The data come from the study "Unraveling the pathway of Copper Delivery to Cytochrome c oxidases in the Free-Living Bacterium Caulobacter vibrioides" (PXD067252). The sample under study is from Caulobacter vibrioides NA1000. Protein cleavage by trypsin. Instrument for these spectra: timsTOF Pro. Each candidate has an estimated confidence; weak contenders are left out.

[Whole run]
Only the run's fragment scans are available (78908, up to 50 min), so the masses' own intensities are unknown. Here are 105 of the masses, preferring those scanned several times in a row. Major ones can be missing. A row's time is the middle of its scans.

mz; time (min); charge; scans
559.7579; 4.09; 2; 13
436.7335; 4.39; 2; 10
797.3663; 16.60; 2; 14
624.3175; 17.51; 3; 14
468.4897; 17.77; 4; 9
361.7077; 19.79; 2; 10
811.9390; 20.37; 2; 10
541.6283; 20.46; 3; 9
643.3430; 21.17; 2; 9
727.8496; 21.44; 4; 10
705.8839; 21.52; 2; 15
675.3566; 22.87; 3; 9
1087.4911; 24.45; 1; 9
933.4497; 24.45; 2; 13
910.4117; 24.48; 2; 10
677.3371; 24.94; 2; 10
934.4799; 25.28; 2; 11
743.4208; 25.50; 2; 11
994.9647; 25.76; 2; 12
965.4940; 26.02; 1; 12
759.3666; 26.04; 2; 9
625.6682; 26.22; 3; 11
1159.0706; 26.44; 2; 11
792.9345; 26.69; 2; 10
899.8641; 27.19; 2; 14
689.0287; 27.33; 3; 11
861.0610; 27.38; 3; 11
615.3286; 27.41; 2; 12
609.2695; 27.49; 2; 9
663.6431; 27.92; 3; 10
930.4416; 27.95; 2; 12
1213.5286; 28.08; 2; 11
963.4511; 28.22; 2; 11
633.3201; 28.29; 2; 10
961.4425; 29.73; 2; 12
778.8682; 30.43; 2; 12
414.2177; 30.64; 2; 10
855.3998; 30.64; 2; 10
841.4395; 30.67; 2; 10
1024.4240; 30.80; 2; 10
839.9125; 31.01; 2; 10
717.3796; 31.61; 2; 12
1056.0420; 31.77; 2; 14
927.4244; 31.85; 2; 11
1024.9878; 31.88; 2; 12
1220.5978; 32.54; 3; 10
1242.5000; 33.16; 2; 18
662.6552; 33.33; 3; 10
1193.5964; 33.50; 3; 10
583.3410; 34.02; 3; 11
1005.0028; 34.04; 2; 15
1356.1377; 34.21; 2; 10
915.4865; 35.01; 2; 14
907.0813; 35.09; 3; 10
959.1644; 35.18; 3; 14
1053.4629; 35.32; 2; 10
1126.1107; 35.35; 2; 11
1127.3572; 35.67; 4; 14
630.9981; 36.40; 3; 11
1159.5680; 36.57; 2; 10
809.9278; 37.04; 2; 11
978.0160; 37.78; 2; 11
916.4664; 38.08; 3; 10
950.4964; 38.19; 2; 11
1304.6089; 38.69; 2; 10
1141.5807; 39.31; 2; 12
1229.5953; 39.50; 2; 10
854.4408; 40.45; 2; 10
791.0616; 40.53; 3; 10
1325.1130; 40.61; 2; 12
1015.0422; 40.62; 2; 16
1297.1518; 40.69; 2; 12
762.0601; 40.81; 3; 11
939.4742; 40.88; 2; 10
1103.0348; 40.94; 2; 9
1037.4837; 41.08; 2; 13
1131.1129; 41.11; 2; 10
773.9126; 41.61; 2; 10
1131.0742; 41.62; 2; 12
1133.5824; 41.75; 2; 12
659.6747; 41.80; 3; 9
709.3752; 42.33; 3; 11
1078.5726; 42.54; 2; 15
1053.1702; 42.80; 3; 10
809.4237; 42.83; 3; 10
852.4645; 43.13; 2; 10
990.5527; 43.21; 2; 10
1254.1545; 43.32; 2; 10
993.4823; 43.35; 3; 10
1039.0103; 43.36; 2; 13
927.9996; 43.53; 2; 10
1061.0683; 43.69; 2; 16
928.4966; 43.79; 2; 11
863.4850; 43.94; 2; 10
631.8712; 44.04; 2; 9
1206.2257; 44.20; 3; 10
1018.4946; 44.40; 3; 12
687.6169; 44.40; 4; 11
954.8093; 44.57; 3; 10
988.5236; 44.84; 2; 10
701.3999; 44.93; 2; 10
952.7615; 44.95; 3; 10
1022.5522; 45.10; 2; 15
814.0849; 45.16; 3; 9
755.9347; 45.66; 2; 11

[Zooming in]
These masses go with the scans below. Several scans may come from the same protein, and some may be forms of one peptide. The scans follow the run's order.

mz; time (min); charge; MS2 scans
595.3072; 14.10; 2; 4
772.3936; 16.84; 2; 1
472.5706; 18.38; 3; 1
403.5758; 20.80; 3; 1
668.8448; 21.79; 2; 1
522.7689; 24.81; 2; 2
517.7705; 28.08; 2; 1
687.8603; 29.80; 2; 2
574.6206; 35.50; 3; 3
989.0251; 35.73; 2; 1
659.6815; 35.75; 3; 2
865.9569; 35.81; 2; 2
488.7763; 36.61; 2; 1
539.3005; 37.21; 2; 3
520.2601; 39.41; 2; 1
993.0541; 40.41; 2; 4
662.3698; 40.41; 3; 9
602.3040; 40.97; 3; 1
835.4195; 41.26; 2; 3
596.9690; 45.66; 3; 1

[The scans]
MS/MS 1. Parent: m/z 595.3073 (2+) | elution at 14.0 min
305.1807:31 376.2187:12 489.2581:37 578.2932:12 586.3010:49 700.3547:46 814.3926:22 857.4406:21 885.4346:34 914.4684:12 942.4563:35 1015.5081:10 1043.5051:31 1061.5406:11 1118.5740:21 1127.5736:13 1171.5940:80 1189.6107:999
What each peak is: 305.1807 (y3 +GTK), 376.2187 (y4 +A), 914.4684 (y9), 1061.5406 (y10 +F), 1118.5740 (y11 +G), 489.2581 (b5), 586.3010 (b6 +P), 700.3547 (b7 +N), 814.3926 (b8 +N), 885.4346 (b9 +A), 942.4563 (b10 +G), 1043.5051 (b11 +T), 857.4406 (a9), 1015.5081 (a11), 1189.6107 (precursor)
Candidates, best first: {"AGFGRPNNAGTK": "firm, 99%"}
Protein: NADH-quinone oxidoreductase subunit F (nuoF, A0A0H3C9B9)

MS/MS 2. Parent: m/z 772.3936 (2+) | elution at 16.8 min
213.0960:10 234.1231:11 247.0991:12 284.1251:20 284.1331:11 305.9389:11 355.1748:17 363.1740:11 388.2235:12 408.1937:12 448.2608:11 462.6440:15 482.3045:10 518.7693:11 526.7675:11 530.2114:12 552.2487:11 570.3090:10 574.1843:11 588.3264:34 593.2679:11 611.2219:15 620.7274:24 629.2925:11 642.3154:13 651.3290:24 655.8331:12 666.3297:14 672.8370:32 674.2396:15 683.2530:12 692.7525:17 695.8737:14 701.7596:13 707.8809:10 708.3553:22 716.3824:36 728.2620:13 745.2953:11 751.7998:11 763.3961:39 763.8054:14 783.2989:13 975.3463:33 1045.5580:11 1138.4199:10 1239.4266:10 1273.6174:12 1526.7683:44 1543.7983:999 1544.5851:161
What each peak is: 588.3264 (y4), 716.3824 (y5 +Q), 1273.6174 (y10), 672.8370 (y11++ +A), 708.3553 (y12++ +A), 629.2925 (b6), 763.3961 (precursor-H2O++), 1543.7983 (precursor)
Candidates, best first: {"KAANDEAKQYLHR": "good, 90%"}
Protein: Small heat shock protein (CCNA_02341, A0A0H3CAF1)

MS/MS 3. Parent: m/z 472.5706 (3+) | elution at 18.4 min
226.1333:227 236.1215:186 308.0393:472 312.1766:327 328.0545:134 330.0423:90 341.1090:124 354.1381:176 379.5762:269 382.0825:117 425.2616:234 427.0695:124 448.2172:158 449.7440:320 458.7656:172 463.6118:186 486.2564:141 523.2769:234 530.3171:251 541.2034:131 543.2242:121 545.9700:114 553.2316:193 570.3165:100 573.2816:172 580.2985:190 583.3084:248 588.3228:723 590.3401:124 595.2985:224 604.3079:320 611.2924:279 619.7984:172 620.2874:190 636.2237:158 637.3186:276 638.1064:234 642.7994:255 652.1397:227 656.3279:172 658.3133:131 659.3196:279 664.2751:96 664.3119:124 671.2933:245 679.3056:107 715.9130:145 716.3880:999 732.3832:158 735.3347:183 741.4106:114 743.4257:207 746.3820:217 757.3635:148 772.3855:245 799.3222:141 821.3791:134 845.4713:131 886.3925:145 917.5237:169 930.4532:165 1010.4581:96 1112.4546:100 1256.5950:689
What each peak is: 312.1766 (y2 +HR), 425.2616 (y3 +L), 588.3228 (y4 +Y), 716.3880 (y5 +Q), 580.2985 (y9++), 637.3186 (y10++ +N), 570.3165 (y4-H2O), 449.7440 (y7-NH3++), 1256.5950 (y10-NH3), 664.3119 (y11-NH3++), 354.1381 (b4-H2O)
Candidates, best first: {"AANDEAKQYLHR": "firm, 99%"}
Protein: Small heat shock protein (CCNA_02341, A0A0H3CAF1)

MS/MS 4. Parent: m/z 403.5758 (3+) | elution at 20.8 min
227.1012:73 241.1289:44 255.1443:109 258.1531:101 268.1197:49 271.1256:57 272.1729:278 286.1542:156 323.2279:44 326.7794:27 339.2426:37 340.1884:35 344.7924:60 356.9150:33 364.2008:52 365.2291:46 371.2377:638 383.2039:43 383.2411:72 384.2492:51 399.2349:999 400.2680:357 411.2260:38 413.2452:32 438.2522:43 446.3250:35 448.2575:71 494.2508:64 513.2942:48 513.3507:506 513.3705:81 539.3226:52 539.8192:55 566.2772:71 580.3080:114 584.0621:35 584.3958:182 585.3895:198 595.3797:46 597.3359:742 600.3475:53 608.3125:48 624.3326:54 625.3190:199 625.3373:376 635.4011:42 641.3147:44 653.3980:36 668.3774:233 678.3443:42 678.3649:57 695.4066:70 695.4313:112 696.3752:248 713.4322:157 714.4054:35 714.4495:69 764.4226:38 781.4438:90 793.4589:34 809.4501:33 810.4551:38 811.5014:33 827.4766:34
What each peak is: 272.1729 (y2 +PR), 400.2680 (y3 +K), 513.3507 (y4 +L), 584.3958 (y5 +A), 713.4322 (y6 +E), 286.1542 (b2 +RE), 399.2349 (b3 +L), 625.3373 (b5 +PE), 696.3752 (b6 +A), 809.4501 (b7 +L), 255.1443 (y2-NH3), 383.2411 (y3-NH3), 695.4313 (y6-H2O), 793.4589 (y7-NH3), 608.3125 (b5-NH3), 678.3649 (b6-H2O), 258.1531 (a2), 371.2377 (a3), 597.3359 (a5), 668.3774 (a6), 227.1012 (internal PE), 339.2426 (internal LKP), 340.1884 (internal ELP), 411.2260 (internal LPEA), 539.3226 (internal PEALK)
Candidates, best first: {"RELPEALKPR": "firm, 99%"}
Protein: Small heat shock protein (CCNA_02341, A0A0H3CAF1)

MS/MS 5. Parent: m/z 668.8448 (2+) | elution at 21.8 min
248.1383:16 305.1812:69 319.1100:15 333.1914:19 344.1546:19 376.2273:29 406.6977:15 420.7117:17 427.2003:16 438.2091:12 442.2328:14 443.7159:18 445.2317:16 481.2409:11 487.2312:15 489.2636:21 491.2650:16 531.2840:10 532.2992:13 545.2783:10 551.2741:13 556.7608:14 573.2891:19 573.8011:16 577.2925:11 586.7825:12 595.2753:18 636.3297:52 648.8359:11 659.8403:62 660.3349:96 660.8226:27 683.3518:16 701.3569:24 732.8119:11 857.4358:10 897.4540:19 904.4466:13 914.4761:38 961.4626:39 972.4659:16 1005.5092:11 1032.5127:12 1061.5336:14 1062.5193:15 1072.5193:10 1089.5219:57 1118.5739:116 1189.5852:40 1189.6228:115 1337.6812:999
Relative to scan 1, the neutral mass is about 147.07 Da heavier. The peaks in common include scan 1's y3, y9, y10 and y11. Moved by the same mass: scan 1's b5 to 636.3297 (b6 here), b8 to 961.4626 (b9 here), b9 to 1032.5127 (b10 here), b10 to 1089.5219 (b11 here).
What each peak is: 305.1812 (y3 +GTK), 701.3569 (y7), 914.4761 (y9 +GR), 1061.5336 (y10 +F), 531.2840 (y10++), 1118.5739 (y11 +G), 1189.6228 (y12 +A), 636.3297 (b6), 961.4626 (b9 +PNN), 481.2409 (b9++), 1032.5127 (b10 +A), 1089.5219 (b11 +G), 683.3518 (y7-H2O), 420.7117 (y8-NH3++), 897.4540 (y9-NH3), 551.2741 (y11-NH3++), 586.7825 (b12-H2O++), 248.1383 (a3), 659.8403 (precursor-H2O++), 660.3349 (precursor-NH3++), 344.1546 (internal NAGT)
Candidates, best first: {"FAGFGRPNNAGTK": "firm, 99%"}
Protein: NADH-quinone oxidoreductase subunit F (nuoF, A0A0H3C9B9)

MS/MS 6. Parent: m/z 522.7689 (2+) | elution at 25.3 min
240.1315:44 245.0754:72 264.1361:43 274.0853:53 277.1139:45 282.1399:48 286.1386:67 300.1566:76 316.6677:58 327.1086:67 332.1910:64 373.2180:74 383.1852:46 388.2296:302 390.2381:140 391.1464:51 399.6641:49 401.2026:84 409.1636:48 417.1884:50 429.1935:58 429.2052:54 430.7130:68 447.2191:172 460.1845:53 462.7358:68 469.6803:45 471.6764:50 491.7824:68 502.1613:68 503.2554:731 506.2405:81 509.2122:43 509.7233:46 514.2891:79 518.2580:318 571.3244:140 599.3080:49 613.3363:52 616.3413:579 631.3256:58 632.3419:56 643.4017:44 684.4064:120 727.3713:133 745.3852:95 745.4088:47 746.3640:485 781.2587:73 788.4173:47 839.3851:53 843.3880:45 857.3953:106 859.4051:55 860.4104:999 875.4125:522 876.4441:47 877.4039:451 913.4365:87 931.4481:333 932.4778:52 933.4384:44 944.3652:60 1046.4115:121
What each peak is: 388.2296 (y4), 503.2554 (y5 +D), 616.3413 (y6 +L), 745.3852 (y7 +Q[+0.9840]), 860.4104 (y8 +D), 430.7130 (y8++), 931.4481 (y9 +A), 300.1566 (b3 +LAD), 429.1935 (b4 +Q[+0.9840]), 599.3080 (y6-NH3), 727.3713 (y7-H2O), 843.3880 (y8-NH3), 913.4365 (y9-H2O), 401.2026 (a4), 245.0754 (internal DQ[+0.9840])
Candidates, best first: {"LADQ[+0.9840]LDAAAR": "firm, 99%"}
Protein: Small heat shock protein (CCNA_02341, A0A0H3CAF1)

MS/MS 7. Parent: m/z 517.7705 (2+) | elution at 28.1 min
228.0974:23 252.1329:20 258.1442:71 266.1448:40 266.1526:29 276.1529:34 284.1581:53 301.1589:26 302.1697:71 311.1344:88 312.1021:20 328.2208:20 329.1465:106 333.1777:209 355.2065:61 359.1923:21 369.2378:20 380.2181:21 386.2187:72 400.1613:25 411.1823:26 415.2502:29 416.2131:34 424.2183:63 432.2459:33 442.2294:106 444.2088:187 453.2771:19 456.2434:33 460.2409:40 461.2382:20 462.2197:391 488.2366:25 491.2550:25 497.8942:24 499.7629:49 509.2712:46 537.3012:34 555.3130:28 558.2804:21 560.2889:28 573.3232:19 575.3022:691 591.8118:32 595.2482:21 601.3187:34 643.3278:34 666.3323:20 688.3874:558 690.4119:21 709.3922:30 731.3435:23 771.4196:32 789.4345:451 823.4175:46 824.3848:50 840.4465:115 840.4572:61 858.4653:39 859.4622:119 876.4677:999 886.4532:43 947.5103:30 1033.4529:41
What each peak is: 276.1529 (y2 +EK), 333.1777 (y3 +G), 462.2197 (y4 +E), 575.3022 (y5 +I), 688.3874 (y6 +L), 789.4345 (y7 +T), 876.4677 (y8 +S), 947.5103 (y9 +A), 460.2409 (b5), 573.3232 (b6 +I), 258.1442 (y2-H2O), 444.2088 (y4-H2O), 558.2804 (y5-NH3), 771.4196 (y7-H2O), 386.2187 (y7-H2O++), 858.4653 (y8-H2O), 228.0974 (b3-H2O), 329.1465 (b4-H2O), 442.2294 (b5-H2O), 555.3130 (b6-H2O), 432.2459 (a5), 284.1581 (internal STL-H2O), 302.1697 (internal STL), 328.2208 (internal TLI)
Candidates, best first: {"SASTLIEGEK": "firm, 99%"}
Protein: Small heat shock protein (CCNA_02341, A0A0H3CAF1)

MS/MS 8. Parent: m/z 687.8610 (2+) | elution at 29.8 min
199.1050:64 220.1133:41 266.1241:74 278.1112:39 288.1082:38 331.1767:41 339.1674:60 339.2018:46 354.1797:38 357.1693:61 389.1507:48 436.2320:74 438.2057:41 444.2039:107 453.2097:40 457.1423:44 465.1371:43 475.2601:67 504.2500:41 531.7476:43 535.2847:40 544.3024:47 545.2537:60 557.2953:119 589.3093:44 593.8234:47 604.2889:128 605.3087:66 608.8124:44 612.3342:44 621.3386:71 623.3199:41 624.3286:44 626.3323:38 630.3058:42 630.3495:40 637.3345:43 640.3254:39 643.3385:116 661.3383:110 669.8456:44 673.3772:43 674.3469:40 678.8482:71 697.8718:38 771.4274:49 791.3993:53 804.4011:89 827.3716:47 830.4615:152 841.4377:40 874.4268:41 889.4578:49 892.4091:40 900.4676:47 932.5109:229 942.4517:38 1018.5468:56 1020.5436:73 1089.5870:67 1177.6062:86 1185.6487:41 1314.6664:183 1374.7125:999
What each peak is: 475.2601 (y5), 604.2889 (y6 +E), 830.4615 (y8 +LI), 1018.5468 (y10 +ST), 1089.5870 (y11 +A), 637.3345 (y13++ +PS), 199.1050 (b2 +TP), 444.2039 (b5 +SAS), 545.2537 (b6 +T), 771.4274 (b8 +LI), 900.4676 (b9 +E), 643.3385 (b13++), 339.1674 (b4-H2O), 640.3254 (b7-H2O), 678.8482 (precursor-H2O++), 1374.7125 (precursor), 557.2953 (internal PSASTL)
Candidates, best first: {"TPSASTLIEGEKAA": "firm, 99%"}
Protein: Small heat shock protein (CCNA_02341, A0A0H3CAF1)

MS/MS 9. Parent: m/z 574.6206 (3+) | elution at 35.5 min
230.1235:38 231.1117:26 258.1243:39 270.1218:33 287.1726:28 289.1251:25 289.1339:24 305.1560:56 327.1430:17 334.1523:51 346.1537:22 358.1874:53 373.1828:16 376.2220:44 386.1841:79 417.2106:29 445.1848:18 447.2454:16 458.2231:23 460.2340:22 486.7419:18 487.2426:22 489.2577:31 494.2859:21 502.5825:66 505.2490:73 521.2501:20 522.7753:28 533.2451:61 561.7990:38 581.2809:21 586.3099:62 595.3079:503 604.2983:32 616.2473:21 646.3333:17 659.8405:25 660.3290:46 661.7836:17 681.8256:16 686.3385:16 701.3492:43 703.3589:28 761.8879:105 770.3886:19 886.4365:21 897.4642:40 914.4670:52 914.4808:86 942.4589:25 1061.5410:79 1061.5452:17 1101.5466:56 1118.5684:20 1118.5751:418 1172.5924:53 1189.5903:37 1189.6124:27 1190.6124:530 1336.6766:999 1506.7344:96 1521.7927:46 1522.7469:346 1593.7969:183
Relative to scan 5, this peptide measures about 385.16 Da heavier. Recurring here: that scan's y7, y9, y10 and y12.
What each peak is: 376.2220 (y4), 701.3492 (y7 +PNN), 914.4808 (y9 +GR), 1061.5452 (y10 +F), 1189.6124 (y12 +AG), 595.3079 (y12++), 1336.6766 (y13 +F), 1522.7469 (y14 +W), 761.8879 (y14++), 1593.7969 (y15 +A), 386.1841 (b4), 533.2451 (b5 +F), 604.2983 (b6 +A), 1118.5684 (b11), 287.1726 (y3-H2O), 897.4642 (y9-NH3), 1172.5924 (y12-NH3), 586.3099 (y12-H2O++), 659.8405 (y13-H2O++), 660.3290 (y13-NH3++), 1101.5466 (b11-NH3), 358.1874 (a4), 258.1243 (internal AW)
Candidates, best first: {"GAAWFAGFGRPNNAGTK": "firm, 99%"}
Protein: NADH-quinone oxidoreductase subunit F (nuoF, A0A0H3C9B9)

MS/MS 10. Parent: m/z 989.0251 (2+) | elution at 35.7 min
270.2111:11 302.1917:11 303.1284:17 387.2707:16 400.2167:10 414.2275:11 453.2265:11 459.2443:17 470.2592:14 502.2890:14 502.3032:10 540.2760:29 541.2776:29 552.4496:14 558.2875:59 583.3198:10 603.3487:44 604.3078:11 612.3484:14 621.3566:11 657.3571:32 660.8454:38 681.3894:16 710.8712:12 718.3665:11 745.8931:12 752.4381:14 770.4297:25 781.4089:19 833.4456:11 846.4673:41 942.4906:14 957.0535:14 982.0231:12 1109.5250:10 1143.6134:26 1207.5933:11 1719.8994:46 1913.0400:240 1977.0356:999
What each peak is: 387.2707 (y3 +LVR), 502.3032 (y4 +D), 603.3487 (y5 +T), 718.3665 (y6 +D), 846.4673 (y7 +K), 1207.5933 (y10 +VM[+15.9949]D), 604.3078 (y10++), 660.8454 (y11++ +I), 745.8931 (y13++ +AV), 781.4089 (y14++ +A), 1719.8994 (y16 +GT), 558.2875 (b7), 657.3571 (b8 +V), 770.4297 (b9 +I), 540.2760 (b7-H2O), 752.4381 (b9-H2O), 1977.0356 (precursor)
Candidates, best first: {"SGLGTAAVIVM[+15.9949]DKDTDLVR": "firm, 99%"}
Protein: NADH-quinone oxidoreductase subunit F (nuoF, A0A0H3C9B9)

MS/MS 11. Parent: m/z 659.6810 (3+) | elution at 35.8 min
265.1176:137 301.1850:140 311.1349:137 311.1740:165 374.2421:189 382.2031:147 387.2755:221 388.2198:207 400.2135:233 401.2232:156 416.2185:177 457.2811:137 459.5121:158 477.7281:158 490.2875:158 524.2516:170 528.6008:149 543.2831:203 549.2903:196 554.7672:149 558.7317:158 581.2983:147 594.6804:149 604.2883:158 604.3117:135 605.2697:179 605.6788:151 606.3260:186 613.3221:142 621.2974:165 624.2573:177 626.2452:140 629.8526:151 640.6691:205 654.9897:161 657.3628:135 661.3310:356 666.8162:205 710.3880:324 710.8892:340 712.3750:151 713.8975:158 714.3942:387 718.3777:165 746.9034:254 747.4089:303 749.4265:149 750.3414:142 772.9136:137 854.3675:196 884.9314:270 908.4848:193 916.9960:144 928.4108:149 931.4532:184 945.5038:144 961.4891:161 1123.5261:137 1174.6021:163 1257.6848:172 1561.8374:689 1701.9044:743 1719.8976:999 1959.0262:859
Same neutral mass as scan 10, in a different charge state and at about the same time. Recurring here: scan 10's b8, y3, y6, y10++ and y16.
What each peak is: 387.2755 (y3 +LVR), 718.3777 (y6 +DTD), 961.4891 (y8 +DK), 554.7672 (y9++ +M[+15.9949]), 604.3117 (y10++ +V), 710.3880 (y12++ +VI), 1561.8374 (y14 +AA), 1719.8976 (y16 +GT), 916.9960 (y17++ +L), 945.5038 (y18++ +G), 416.2185 (b5), 657.3628 (b8 +AAV), 772.9136 (y14-NH3++), 1701.9044 (y16-H2O), 908.4848 (y17-NH3++), 388.2198 (a5), 710.8892 (y12++ 13C)
Candidates, best first: {"SGLGTAAVIVM[+15.9949]DKDTDLVR": "firm, 99%"}
Protein: NADH-quinone oxidoreductase subunit F (nuoF, A0A0H3C9B9)

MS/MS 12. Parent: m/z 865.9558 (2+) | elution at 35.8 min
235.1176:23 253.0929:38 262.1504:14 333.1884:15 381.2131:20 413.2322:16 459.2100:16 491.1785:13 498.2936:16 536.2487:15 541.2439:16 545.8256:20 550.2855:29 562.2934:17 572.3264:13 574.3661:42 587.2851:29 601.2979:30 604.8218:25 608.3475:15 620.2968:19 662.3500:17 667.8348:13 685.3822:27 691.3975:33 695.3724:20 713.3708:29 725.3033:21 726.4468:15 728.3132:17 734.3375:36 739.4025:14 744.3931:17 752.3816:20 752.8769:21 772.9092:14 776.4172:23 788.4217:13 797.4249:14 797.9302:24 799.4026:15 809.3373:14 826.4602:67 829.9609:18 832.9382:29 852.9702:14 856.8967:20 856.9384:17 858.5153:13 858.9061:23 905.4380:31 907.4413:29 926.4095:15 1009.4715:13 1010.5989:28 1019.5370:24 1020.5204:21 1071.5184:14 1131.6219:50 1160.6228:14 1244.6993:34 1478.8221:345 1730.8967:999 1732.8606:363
What each peak is: 262.1504 (y2 +SR), 333.1884 (y3 +A), 776.4172 (y7), 905.4380 (y8 +E), 1131.6219 (y10 +LI), 1244.6993 (y11 +L), 691.3975 (y12++ +H), 1478.8221 (y13 +P), 797.4249 (y14++ +D), 253.0929 (b2 +HD), 713.3708 (b6), 826.4602 (b7 +I), 788.4217 (y14-H2O++), 695.3724 (b6-H2O), 685.3822 (a6), 856.9384 (precursor-H2O++), 1730.8967 (precursor), 797.9302 (y14++ 13C)
Candidates, best first: {"HDPHLLIEGC[+57.0215]LIASR": "firm, 99%"}
Protein: NADH-quinone oxidoreductase subunit F (nuoF, A0A0H3C9B9)

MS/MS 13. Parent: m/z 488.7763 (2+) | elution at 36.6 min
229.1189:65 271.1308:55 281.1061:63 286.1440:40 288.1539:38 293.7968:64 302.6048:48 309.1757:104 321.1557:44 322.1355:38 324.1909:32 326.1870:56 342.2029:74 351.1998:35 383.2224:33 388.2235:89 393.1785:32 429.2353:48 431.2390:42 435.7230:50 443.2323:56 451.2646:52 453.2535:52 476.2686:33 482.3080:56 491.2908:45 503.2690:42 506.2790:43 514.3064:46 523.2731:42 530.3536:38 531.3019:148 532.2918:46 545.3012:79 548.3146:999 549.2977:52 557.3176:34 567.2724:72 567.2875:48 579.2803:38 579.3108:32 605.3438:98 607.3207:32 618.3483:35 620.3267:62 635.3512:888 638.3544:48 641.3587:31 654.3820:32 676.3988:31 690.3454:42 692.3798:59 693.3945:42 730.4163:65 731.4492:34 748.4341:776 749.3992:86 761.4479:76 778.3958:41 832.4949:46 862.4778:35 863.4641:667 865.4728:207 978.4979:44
What each peak is: 451.2646 (y3 +LYR), 548.3146 (y4 +P), 635.3512 (y5 +S), 748.4341 (y6 +L), 863.4641 (y7 +D), 229.1189 (b2 +ID), 342.2029 (b3 +L), 429.2353 (b4 +S), 321.1557 (y2-NH3), 309.1757 (y5-H2O++), 324.1909 (b3-H2O)
Candidates, best first: {"IDLSPLYR": "firm, 99%"}
Protein: Small heat shock protein (CCNA_02341, A0A0H3CAF1)

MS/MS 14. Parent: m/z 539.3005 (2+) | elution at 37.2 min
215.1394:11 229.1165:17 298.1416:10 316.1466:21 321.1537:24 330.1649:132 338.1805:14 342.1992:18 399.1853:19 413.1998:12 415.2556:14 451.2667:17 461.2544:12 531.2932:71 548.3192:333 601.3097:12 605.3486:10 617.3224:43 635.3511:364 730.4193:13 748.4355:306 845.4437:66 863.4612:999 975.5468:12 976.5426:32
Against scan 13, the neutral mass is about 101.05 Da heavier. Shared peaks include that scan's y3, y4, y5, y6 and y7. Moved by the same mass: scan 13's b2 to 330.1649 (b3 here).
What each peak is: 338.1805 (y2 +YR), 451.2667 (y3 +L), 548.3192 (y4 +P), 635.3511 (y5 +S), 748.4355 (y6 +L), 863.4612 (y7 +D), 976.5426 (y8 +I), 215.1394 (b2 +TI), 330.1649 (b3 +D), 321.1537 (y2-NH3), 531.2932 (y4-NH3), 730.4193 (y6-H2O), 845.4437 (y7-H2O), 229.1165 (internal ID), 413.1998 (internal DLSP)
Candidates, best first: {"TIDLSPLYR": "firm, 99%"}
Protein: Small heat shock protein (CCNA_02341, A0A0H3CAF1)

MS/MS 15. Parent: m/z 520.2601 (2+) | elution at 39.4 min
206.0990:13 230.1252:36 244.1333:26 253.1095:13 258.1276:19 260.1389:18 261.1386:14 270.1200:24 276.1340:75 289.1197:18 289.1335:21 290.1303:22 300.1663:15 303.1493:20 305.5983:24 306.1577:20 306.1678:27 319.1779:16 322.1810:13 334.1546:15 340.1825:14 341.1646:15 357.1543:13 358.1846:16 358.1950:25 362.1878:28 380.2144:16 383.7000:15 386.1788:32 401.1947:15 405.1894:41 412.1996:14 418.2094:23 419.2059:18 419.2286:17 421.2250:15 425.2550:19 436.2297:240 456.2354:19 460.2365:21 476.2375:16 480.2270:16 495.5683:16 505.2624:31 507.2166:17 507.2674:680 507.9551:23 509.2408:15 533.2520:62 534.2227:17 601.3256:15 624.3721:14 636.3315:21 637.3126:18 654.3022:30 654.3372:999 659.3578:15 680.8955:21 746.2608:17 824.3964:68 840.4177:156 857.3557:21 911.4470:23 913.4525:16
Compared with scan 9, the neutral mass is about 682.33 Da lighter. Shared peaks include scan 9's b4 and b5. Moved by the same mass: that scan's y12 to 507.2674 (y5 here), y13 to 654.3372 (y6 here), y14 to 840.4177 (y7 here), y15 to 911.4470 (y8 here).
What each peak is: 436.2297 (y4), 507.2674 (y5 +A), 654.3372 (y6 +F), 840.4177 (y7 +W), 911.4470 (y8 +A), 456.2354 (y8++), 386.1788 (b4), 533.2520 (b5 +F), 362.1878 (y3-NH3), 419.2059 (y4-NH3), 637.3126 (y6-NH3), 412.1996 (y7-NH3++), 276.1340 (internal FAG), 306.1577 (internal WF-CO), 334.1546 (internal WF), 405.1894 (internal AWF)
Candidates, best first: {"GAAWFAGFGR": "firm, 99%"}
Protein: NADH-quinone oxidoreductase subunit F (nuoF, A0A0H3C9B9)

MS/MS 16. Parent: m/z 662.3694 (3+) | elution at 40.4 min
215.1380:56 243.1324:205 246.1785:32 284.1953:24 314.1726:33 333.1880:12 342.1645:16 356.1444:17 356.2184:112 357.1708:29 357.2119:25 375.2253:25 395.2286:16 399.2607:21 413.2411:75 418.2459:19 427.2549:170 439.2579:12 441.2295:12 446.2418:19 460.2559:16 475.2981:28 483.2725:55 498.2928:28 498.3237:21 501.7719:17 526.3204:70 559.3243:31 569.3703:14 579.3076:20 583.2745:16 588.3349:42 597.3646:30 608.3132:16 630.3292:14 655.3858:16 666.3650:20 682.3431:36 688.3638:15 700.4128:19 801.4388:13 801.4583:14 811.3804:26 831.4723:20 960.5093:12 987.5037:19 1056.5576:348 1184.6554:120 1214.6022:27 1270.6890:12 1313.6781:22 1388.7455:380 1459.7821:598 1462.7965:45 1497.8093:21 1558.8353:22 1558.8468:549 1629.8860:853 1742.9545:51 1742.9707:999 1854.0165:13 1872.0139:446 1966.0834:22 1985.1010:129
What each peak is: 246.1785 (y2 +VK), 375.2253 (y3 +E), 588.3349 (y5 +NV), 1056.5576 (y9), 1184.6554 (y10 +K), 666.3650 (y11++ +F), 1388.7455 (y12 +G), 1459.7821 (y13 +A), 1558.8468 (y14 +V), 1629.8860 (y15 +A), 1742.9707 (y16 +I), 1872.0139 (y17 +E), 243.1324 (b2 +IE), 356.2184 (b3 +I), 427.2549 (b4 +A), 526.3204 (b5 +V), 597.3646 (b6 +A), 801.4583 (b8 +GF), 357.2119 (y3-H2O), 1854.0165 (y17-H2O), 215.1380 (a2), 399.2607 (a4), 569.3703 (a6), 1985.1010 (precursor), 284.1953 (internal IAV), 314.1726 (internal EIA), 356.1444 (internal PEE), 413.2411 (internal EIAV), 583.2745 (internal PEELN), 682.3431 (internal PEELNV)
Candidates, best first: {"IEIAVAGFKPEELNVEVK": "firm, 99%"}
Protein: Small heat shock protein (CCNA_02341, A0A0H3CAF1)

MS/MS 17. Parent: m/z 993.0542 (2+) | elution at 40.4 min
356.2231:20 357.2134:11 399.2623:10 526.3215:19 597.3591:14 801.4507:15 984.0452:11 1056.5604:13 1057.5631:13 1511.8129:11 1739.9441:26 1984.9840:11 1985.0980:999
Same neutral mass as scan 16, in a different charge state and at about the same time. Shared peaks include that scan's b3, b5, b6, b8 and y9.
What each peak is: 1056.5604 (y9), 356.2231 (b3 +IEI), 526.3215 (b5 +AV), 597.3591 (b6 +A), 801.4507 (b8 +GF), 1511.8129 (b14), 1739.9441 (b16 +VE), 357.2134 (y3-H2O), 984.0452 (precursor-H2O++), 1985.0980 (precursor), 1057.5631 (y9 13C)
Candidates, best first: {"IEIAVAGFKPEELNVEVK": "good, 90%"}
Protein: Small heat shock protein (CCNA_02341, A0A0H3CAF1)

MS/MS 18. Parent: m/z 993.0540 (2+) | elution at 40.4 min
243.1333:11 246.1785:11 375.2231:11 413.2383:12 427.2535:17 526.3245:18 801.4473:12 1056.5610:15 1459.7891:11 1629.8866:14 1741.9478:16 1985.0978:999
Same precursor as scan 17 and at about the same time. Shared peaks include that scan's b5, b8 and y9.
What each peak is: 246.1785 (y2 +VK), 375.2231 (y3 +E), 1056.5610 (y9), 1459.7891 (y13), 1629.8866 (y15 +AV), 243.1333 (b2 +IE), 427.2535 (b4 +IA), 526.3245 (b5 +V), 801.4473 (b8 +AGF), 1985.0978 (precursor)
Candidates, best first: {"IEIAVAGFKPEELNVEVK": "good, 90%"}
Protein: Small heat shock protein (CCNA_02341, A0A0H3CAF1)

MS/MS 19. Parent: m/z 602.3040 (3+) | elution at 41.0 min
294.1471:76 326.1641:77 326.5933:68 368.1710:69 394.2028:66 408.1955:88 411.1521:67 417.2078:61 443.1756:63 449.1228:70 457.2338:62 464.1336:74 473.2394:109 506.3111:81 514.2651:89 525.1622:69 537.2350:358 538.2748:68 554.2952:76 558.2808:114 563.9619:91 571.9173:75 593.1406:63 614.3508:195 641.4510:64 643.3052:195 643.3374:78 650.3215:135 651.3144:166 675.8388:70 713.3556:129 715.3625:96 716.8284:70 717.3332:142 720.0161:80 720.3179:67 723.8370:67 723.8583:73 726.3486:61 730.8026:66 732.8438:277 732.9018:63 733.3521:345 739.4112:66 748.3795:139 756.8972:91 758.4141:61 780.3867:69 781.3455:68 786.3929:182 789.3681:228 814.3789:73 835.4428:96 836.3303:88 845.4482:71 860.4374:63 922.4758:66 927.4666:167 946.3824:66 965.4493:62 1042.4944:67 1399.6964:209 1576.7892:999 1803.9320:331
What each peak is: 294.1471 (y2 +M[+15.9949]K), 408.1955 (y3 +N), 537.2350 (y4 +E), 650.3215 (y5 +I), 1576.7892 (y13), 845.4482 (y14++ +I), 563.9619 (y14+++), 457.2338 (b4), 1042.4944 (b9), 473.2394 (y4-CH4SO), 1399.6964 (y12-CH4SO), 723.8370 (y12-NH3++), 780.3867 (y13-NH3++)
Candidates, best first: {"DILDAGRDWIIENM[+15.9949]K": "firm, 99%"}
Protein: NADH-quinone oxidoreductase subunit F (nuoF, A0A0H3C9B9)

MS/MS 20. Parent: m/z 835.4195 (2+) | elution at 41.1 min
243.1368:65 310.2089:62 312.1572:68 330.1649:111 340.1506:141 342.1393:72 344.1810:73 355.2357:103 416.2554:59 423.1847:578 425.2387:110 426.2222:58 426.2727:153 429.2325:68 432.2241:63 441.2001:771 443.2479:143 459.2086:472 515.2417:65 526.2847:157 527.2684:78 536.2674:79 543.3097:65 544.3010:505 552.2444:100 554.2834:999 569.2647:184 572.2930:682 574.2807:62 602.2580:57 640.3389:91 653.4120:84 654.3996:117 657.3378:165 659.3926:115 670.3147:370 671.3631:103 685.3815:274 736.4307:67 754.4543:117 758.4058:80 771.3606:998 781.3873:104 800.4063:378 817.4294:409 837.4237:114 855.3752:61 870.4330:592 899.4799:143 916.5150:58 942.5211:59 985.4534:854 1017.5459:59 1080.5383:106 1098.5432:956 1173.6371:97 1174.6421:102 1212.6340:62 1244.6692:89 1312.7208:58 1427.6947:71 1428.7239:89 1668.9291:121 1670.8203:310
What each peak is: 342.1393 (y3 +EGH), 569.2647 (y5 +QV), 670.3147 (y6 +T), 771.3606 (y7 +T), 870.4330 (y8 +V), 985.4534 (y9 +D), 1098.5432 (y10 +L), 1427.6947 (y13 +DTL), 243.1368 (b2 +EI), 459.2086 (b4 +DT), 572.2930 (b5 +L), 685.3815 (b6 +L), 800.4063 (b7 +D), 899.4799 (b8 +V), 552.2444 (y5-NH3), 1080.5383 (y10-H2O), 340.1506 (b3-H2O), 441.2001 (b4-H2O), 554.2834 (b5-H2O), 330.1649 (a3), 544.3010 (a5), 429.2325 (internal LDVT), 443.2479 (internal IDTL)
Candidates, best first: {"EIDTLLDVTTQVEGH": "firm, 99%"}
Protein: NADH-quinone oxidoreductase subunit F (nuoF, A0A0H3C9B9)

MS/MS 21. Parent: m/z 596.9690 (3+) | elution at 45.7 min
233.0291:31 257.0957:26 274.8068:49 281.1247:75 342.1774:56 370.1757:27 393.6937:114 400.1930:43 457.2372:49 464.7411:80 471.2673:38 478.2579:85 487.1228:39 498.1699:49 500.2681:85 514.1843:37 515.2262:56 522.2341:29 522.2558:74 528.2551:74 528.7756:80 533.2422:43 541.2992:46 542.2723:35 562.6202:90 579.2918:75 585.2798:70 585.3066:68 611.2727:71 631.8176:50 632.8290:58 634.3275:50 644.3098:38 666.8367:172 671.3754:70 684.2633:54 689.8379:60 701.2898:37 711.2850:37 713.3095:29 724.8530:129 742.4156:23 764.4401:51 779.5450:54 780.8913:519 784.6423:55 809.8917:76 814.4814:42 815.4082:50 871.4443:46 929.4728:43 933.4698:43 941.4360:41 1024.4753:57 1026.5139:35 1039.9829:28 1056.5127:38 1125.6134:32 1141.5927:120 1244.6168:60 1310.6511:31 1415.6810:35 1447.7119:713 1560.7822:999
Compared with scan 19, the neutral mass is about 16.00 Da lighter. The peaks in common include scan 19's b4. Moved by the same mass: scan 19's y5 to 634.3275, y13 to 1560.7822.
What each peak is: 634.3275 (y5), 933.4698 (y7 +WI), 666.8367 (y11++), 1447.7119 (y12 +D), 1560.7822 (y13 +L), 780.8913 (y13++), 457.2372 (b4), 585.2798 (b6 +AG), 1244.6168 (y10-NH3), 1024.4753 (b9-H2O), 400.1930 (internal DAGR)
Candidates, best first: {"DILDAGRDWIIENMK": "good, 90%"}
Protein: NADH-quinone oxidoreductase subunit F (nuoF, A0A0H3C9B9)

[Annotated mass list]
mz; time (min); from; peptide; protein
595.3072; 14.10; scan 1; AGFGRPNNAGTK; nuoF
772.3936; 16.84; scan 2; KAANDEAKQYLHR; Small heat shock protein (A0A0H3CAF1)
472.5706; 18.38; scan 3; AANDEAKQYLHR; Small heat shock protein (A0A0H3CAF1)
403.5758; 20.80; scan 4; RELPEALKPR; Small heat shock protein (A0A0H3CAF1)
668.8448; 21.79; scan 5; FAGFGRPNNAGTK; nuoF
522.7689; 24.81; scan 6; LADQ[+0.9840]LDAAAR; Small heat shock protein (A0A0H3CAF1)
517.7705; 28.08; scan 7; SASTLIEGEK; Small heat shock protein (A0A0H3CAF1)
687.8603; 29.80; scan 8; TPSASTLIEGEKAA; Small heat shock protein (A0A0H3CAF1)
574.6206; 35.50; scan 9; GAAWFAGFGRPNNAGTK; nuoF
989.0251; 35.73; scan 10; SGLGTAAVIVM[+15.9949]DKDTDLVR; nuoF
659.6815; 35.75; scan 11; SGLGTAAVIVM[+15.9949]DKDTDLVR; nuoF
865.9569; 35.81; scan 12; HDPHLLIEGC[+57.0215]LIASR; nuoF
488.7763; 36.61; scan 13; IDLSPLYR; Small heat shock protein (A0A0H3CAF1)
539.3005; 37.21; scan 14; TIDLSPLYR; Small heat shock protein (A0A0H3CAF1)
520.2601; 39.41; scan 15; GAAWFAGFGR; nuoF
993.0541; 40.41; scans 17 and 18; IEIAVAGFKPEELNVEVK; Small heat shock protein (A0A0H3CAF1)
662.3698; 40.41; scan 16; IEIAVAGFKPEELNVEVK; Small heat shock protein (A0A0H3CAF1)
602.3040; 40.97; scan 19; DILDAGRDWIIENM[+15.9949]K; nuoF
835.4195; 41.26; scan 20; EIDTLLDVTTQVEGH; nuoF
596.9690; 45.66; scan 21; DILDAGRDWIIENMK; nuoF

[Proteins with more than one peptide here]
- Scans 1, 5, 9, 10, 11, 12, 15, 19, 20 and 21: 8 peptides of NADH-quinone oxidoreductase subunit F (nuoF, A0A0H3C9B9). These scans cover residues 37-51, 104-118, 228-244, 317-335 and 378-392 of its 439 residues.
- Scans 2, 3, 4, 6, 7, 8, 13, 14, 16, 17 and 18: 9 peptides of Small heat shock protein (CCNA_02341, A0A0H3CAF1). These scans cover residues 3-11, 19-28, 50-67, 77-89, 124-133 and 139-152 of its 152 residues.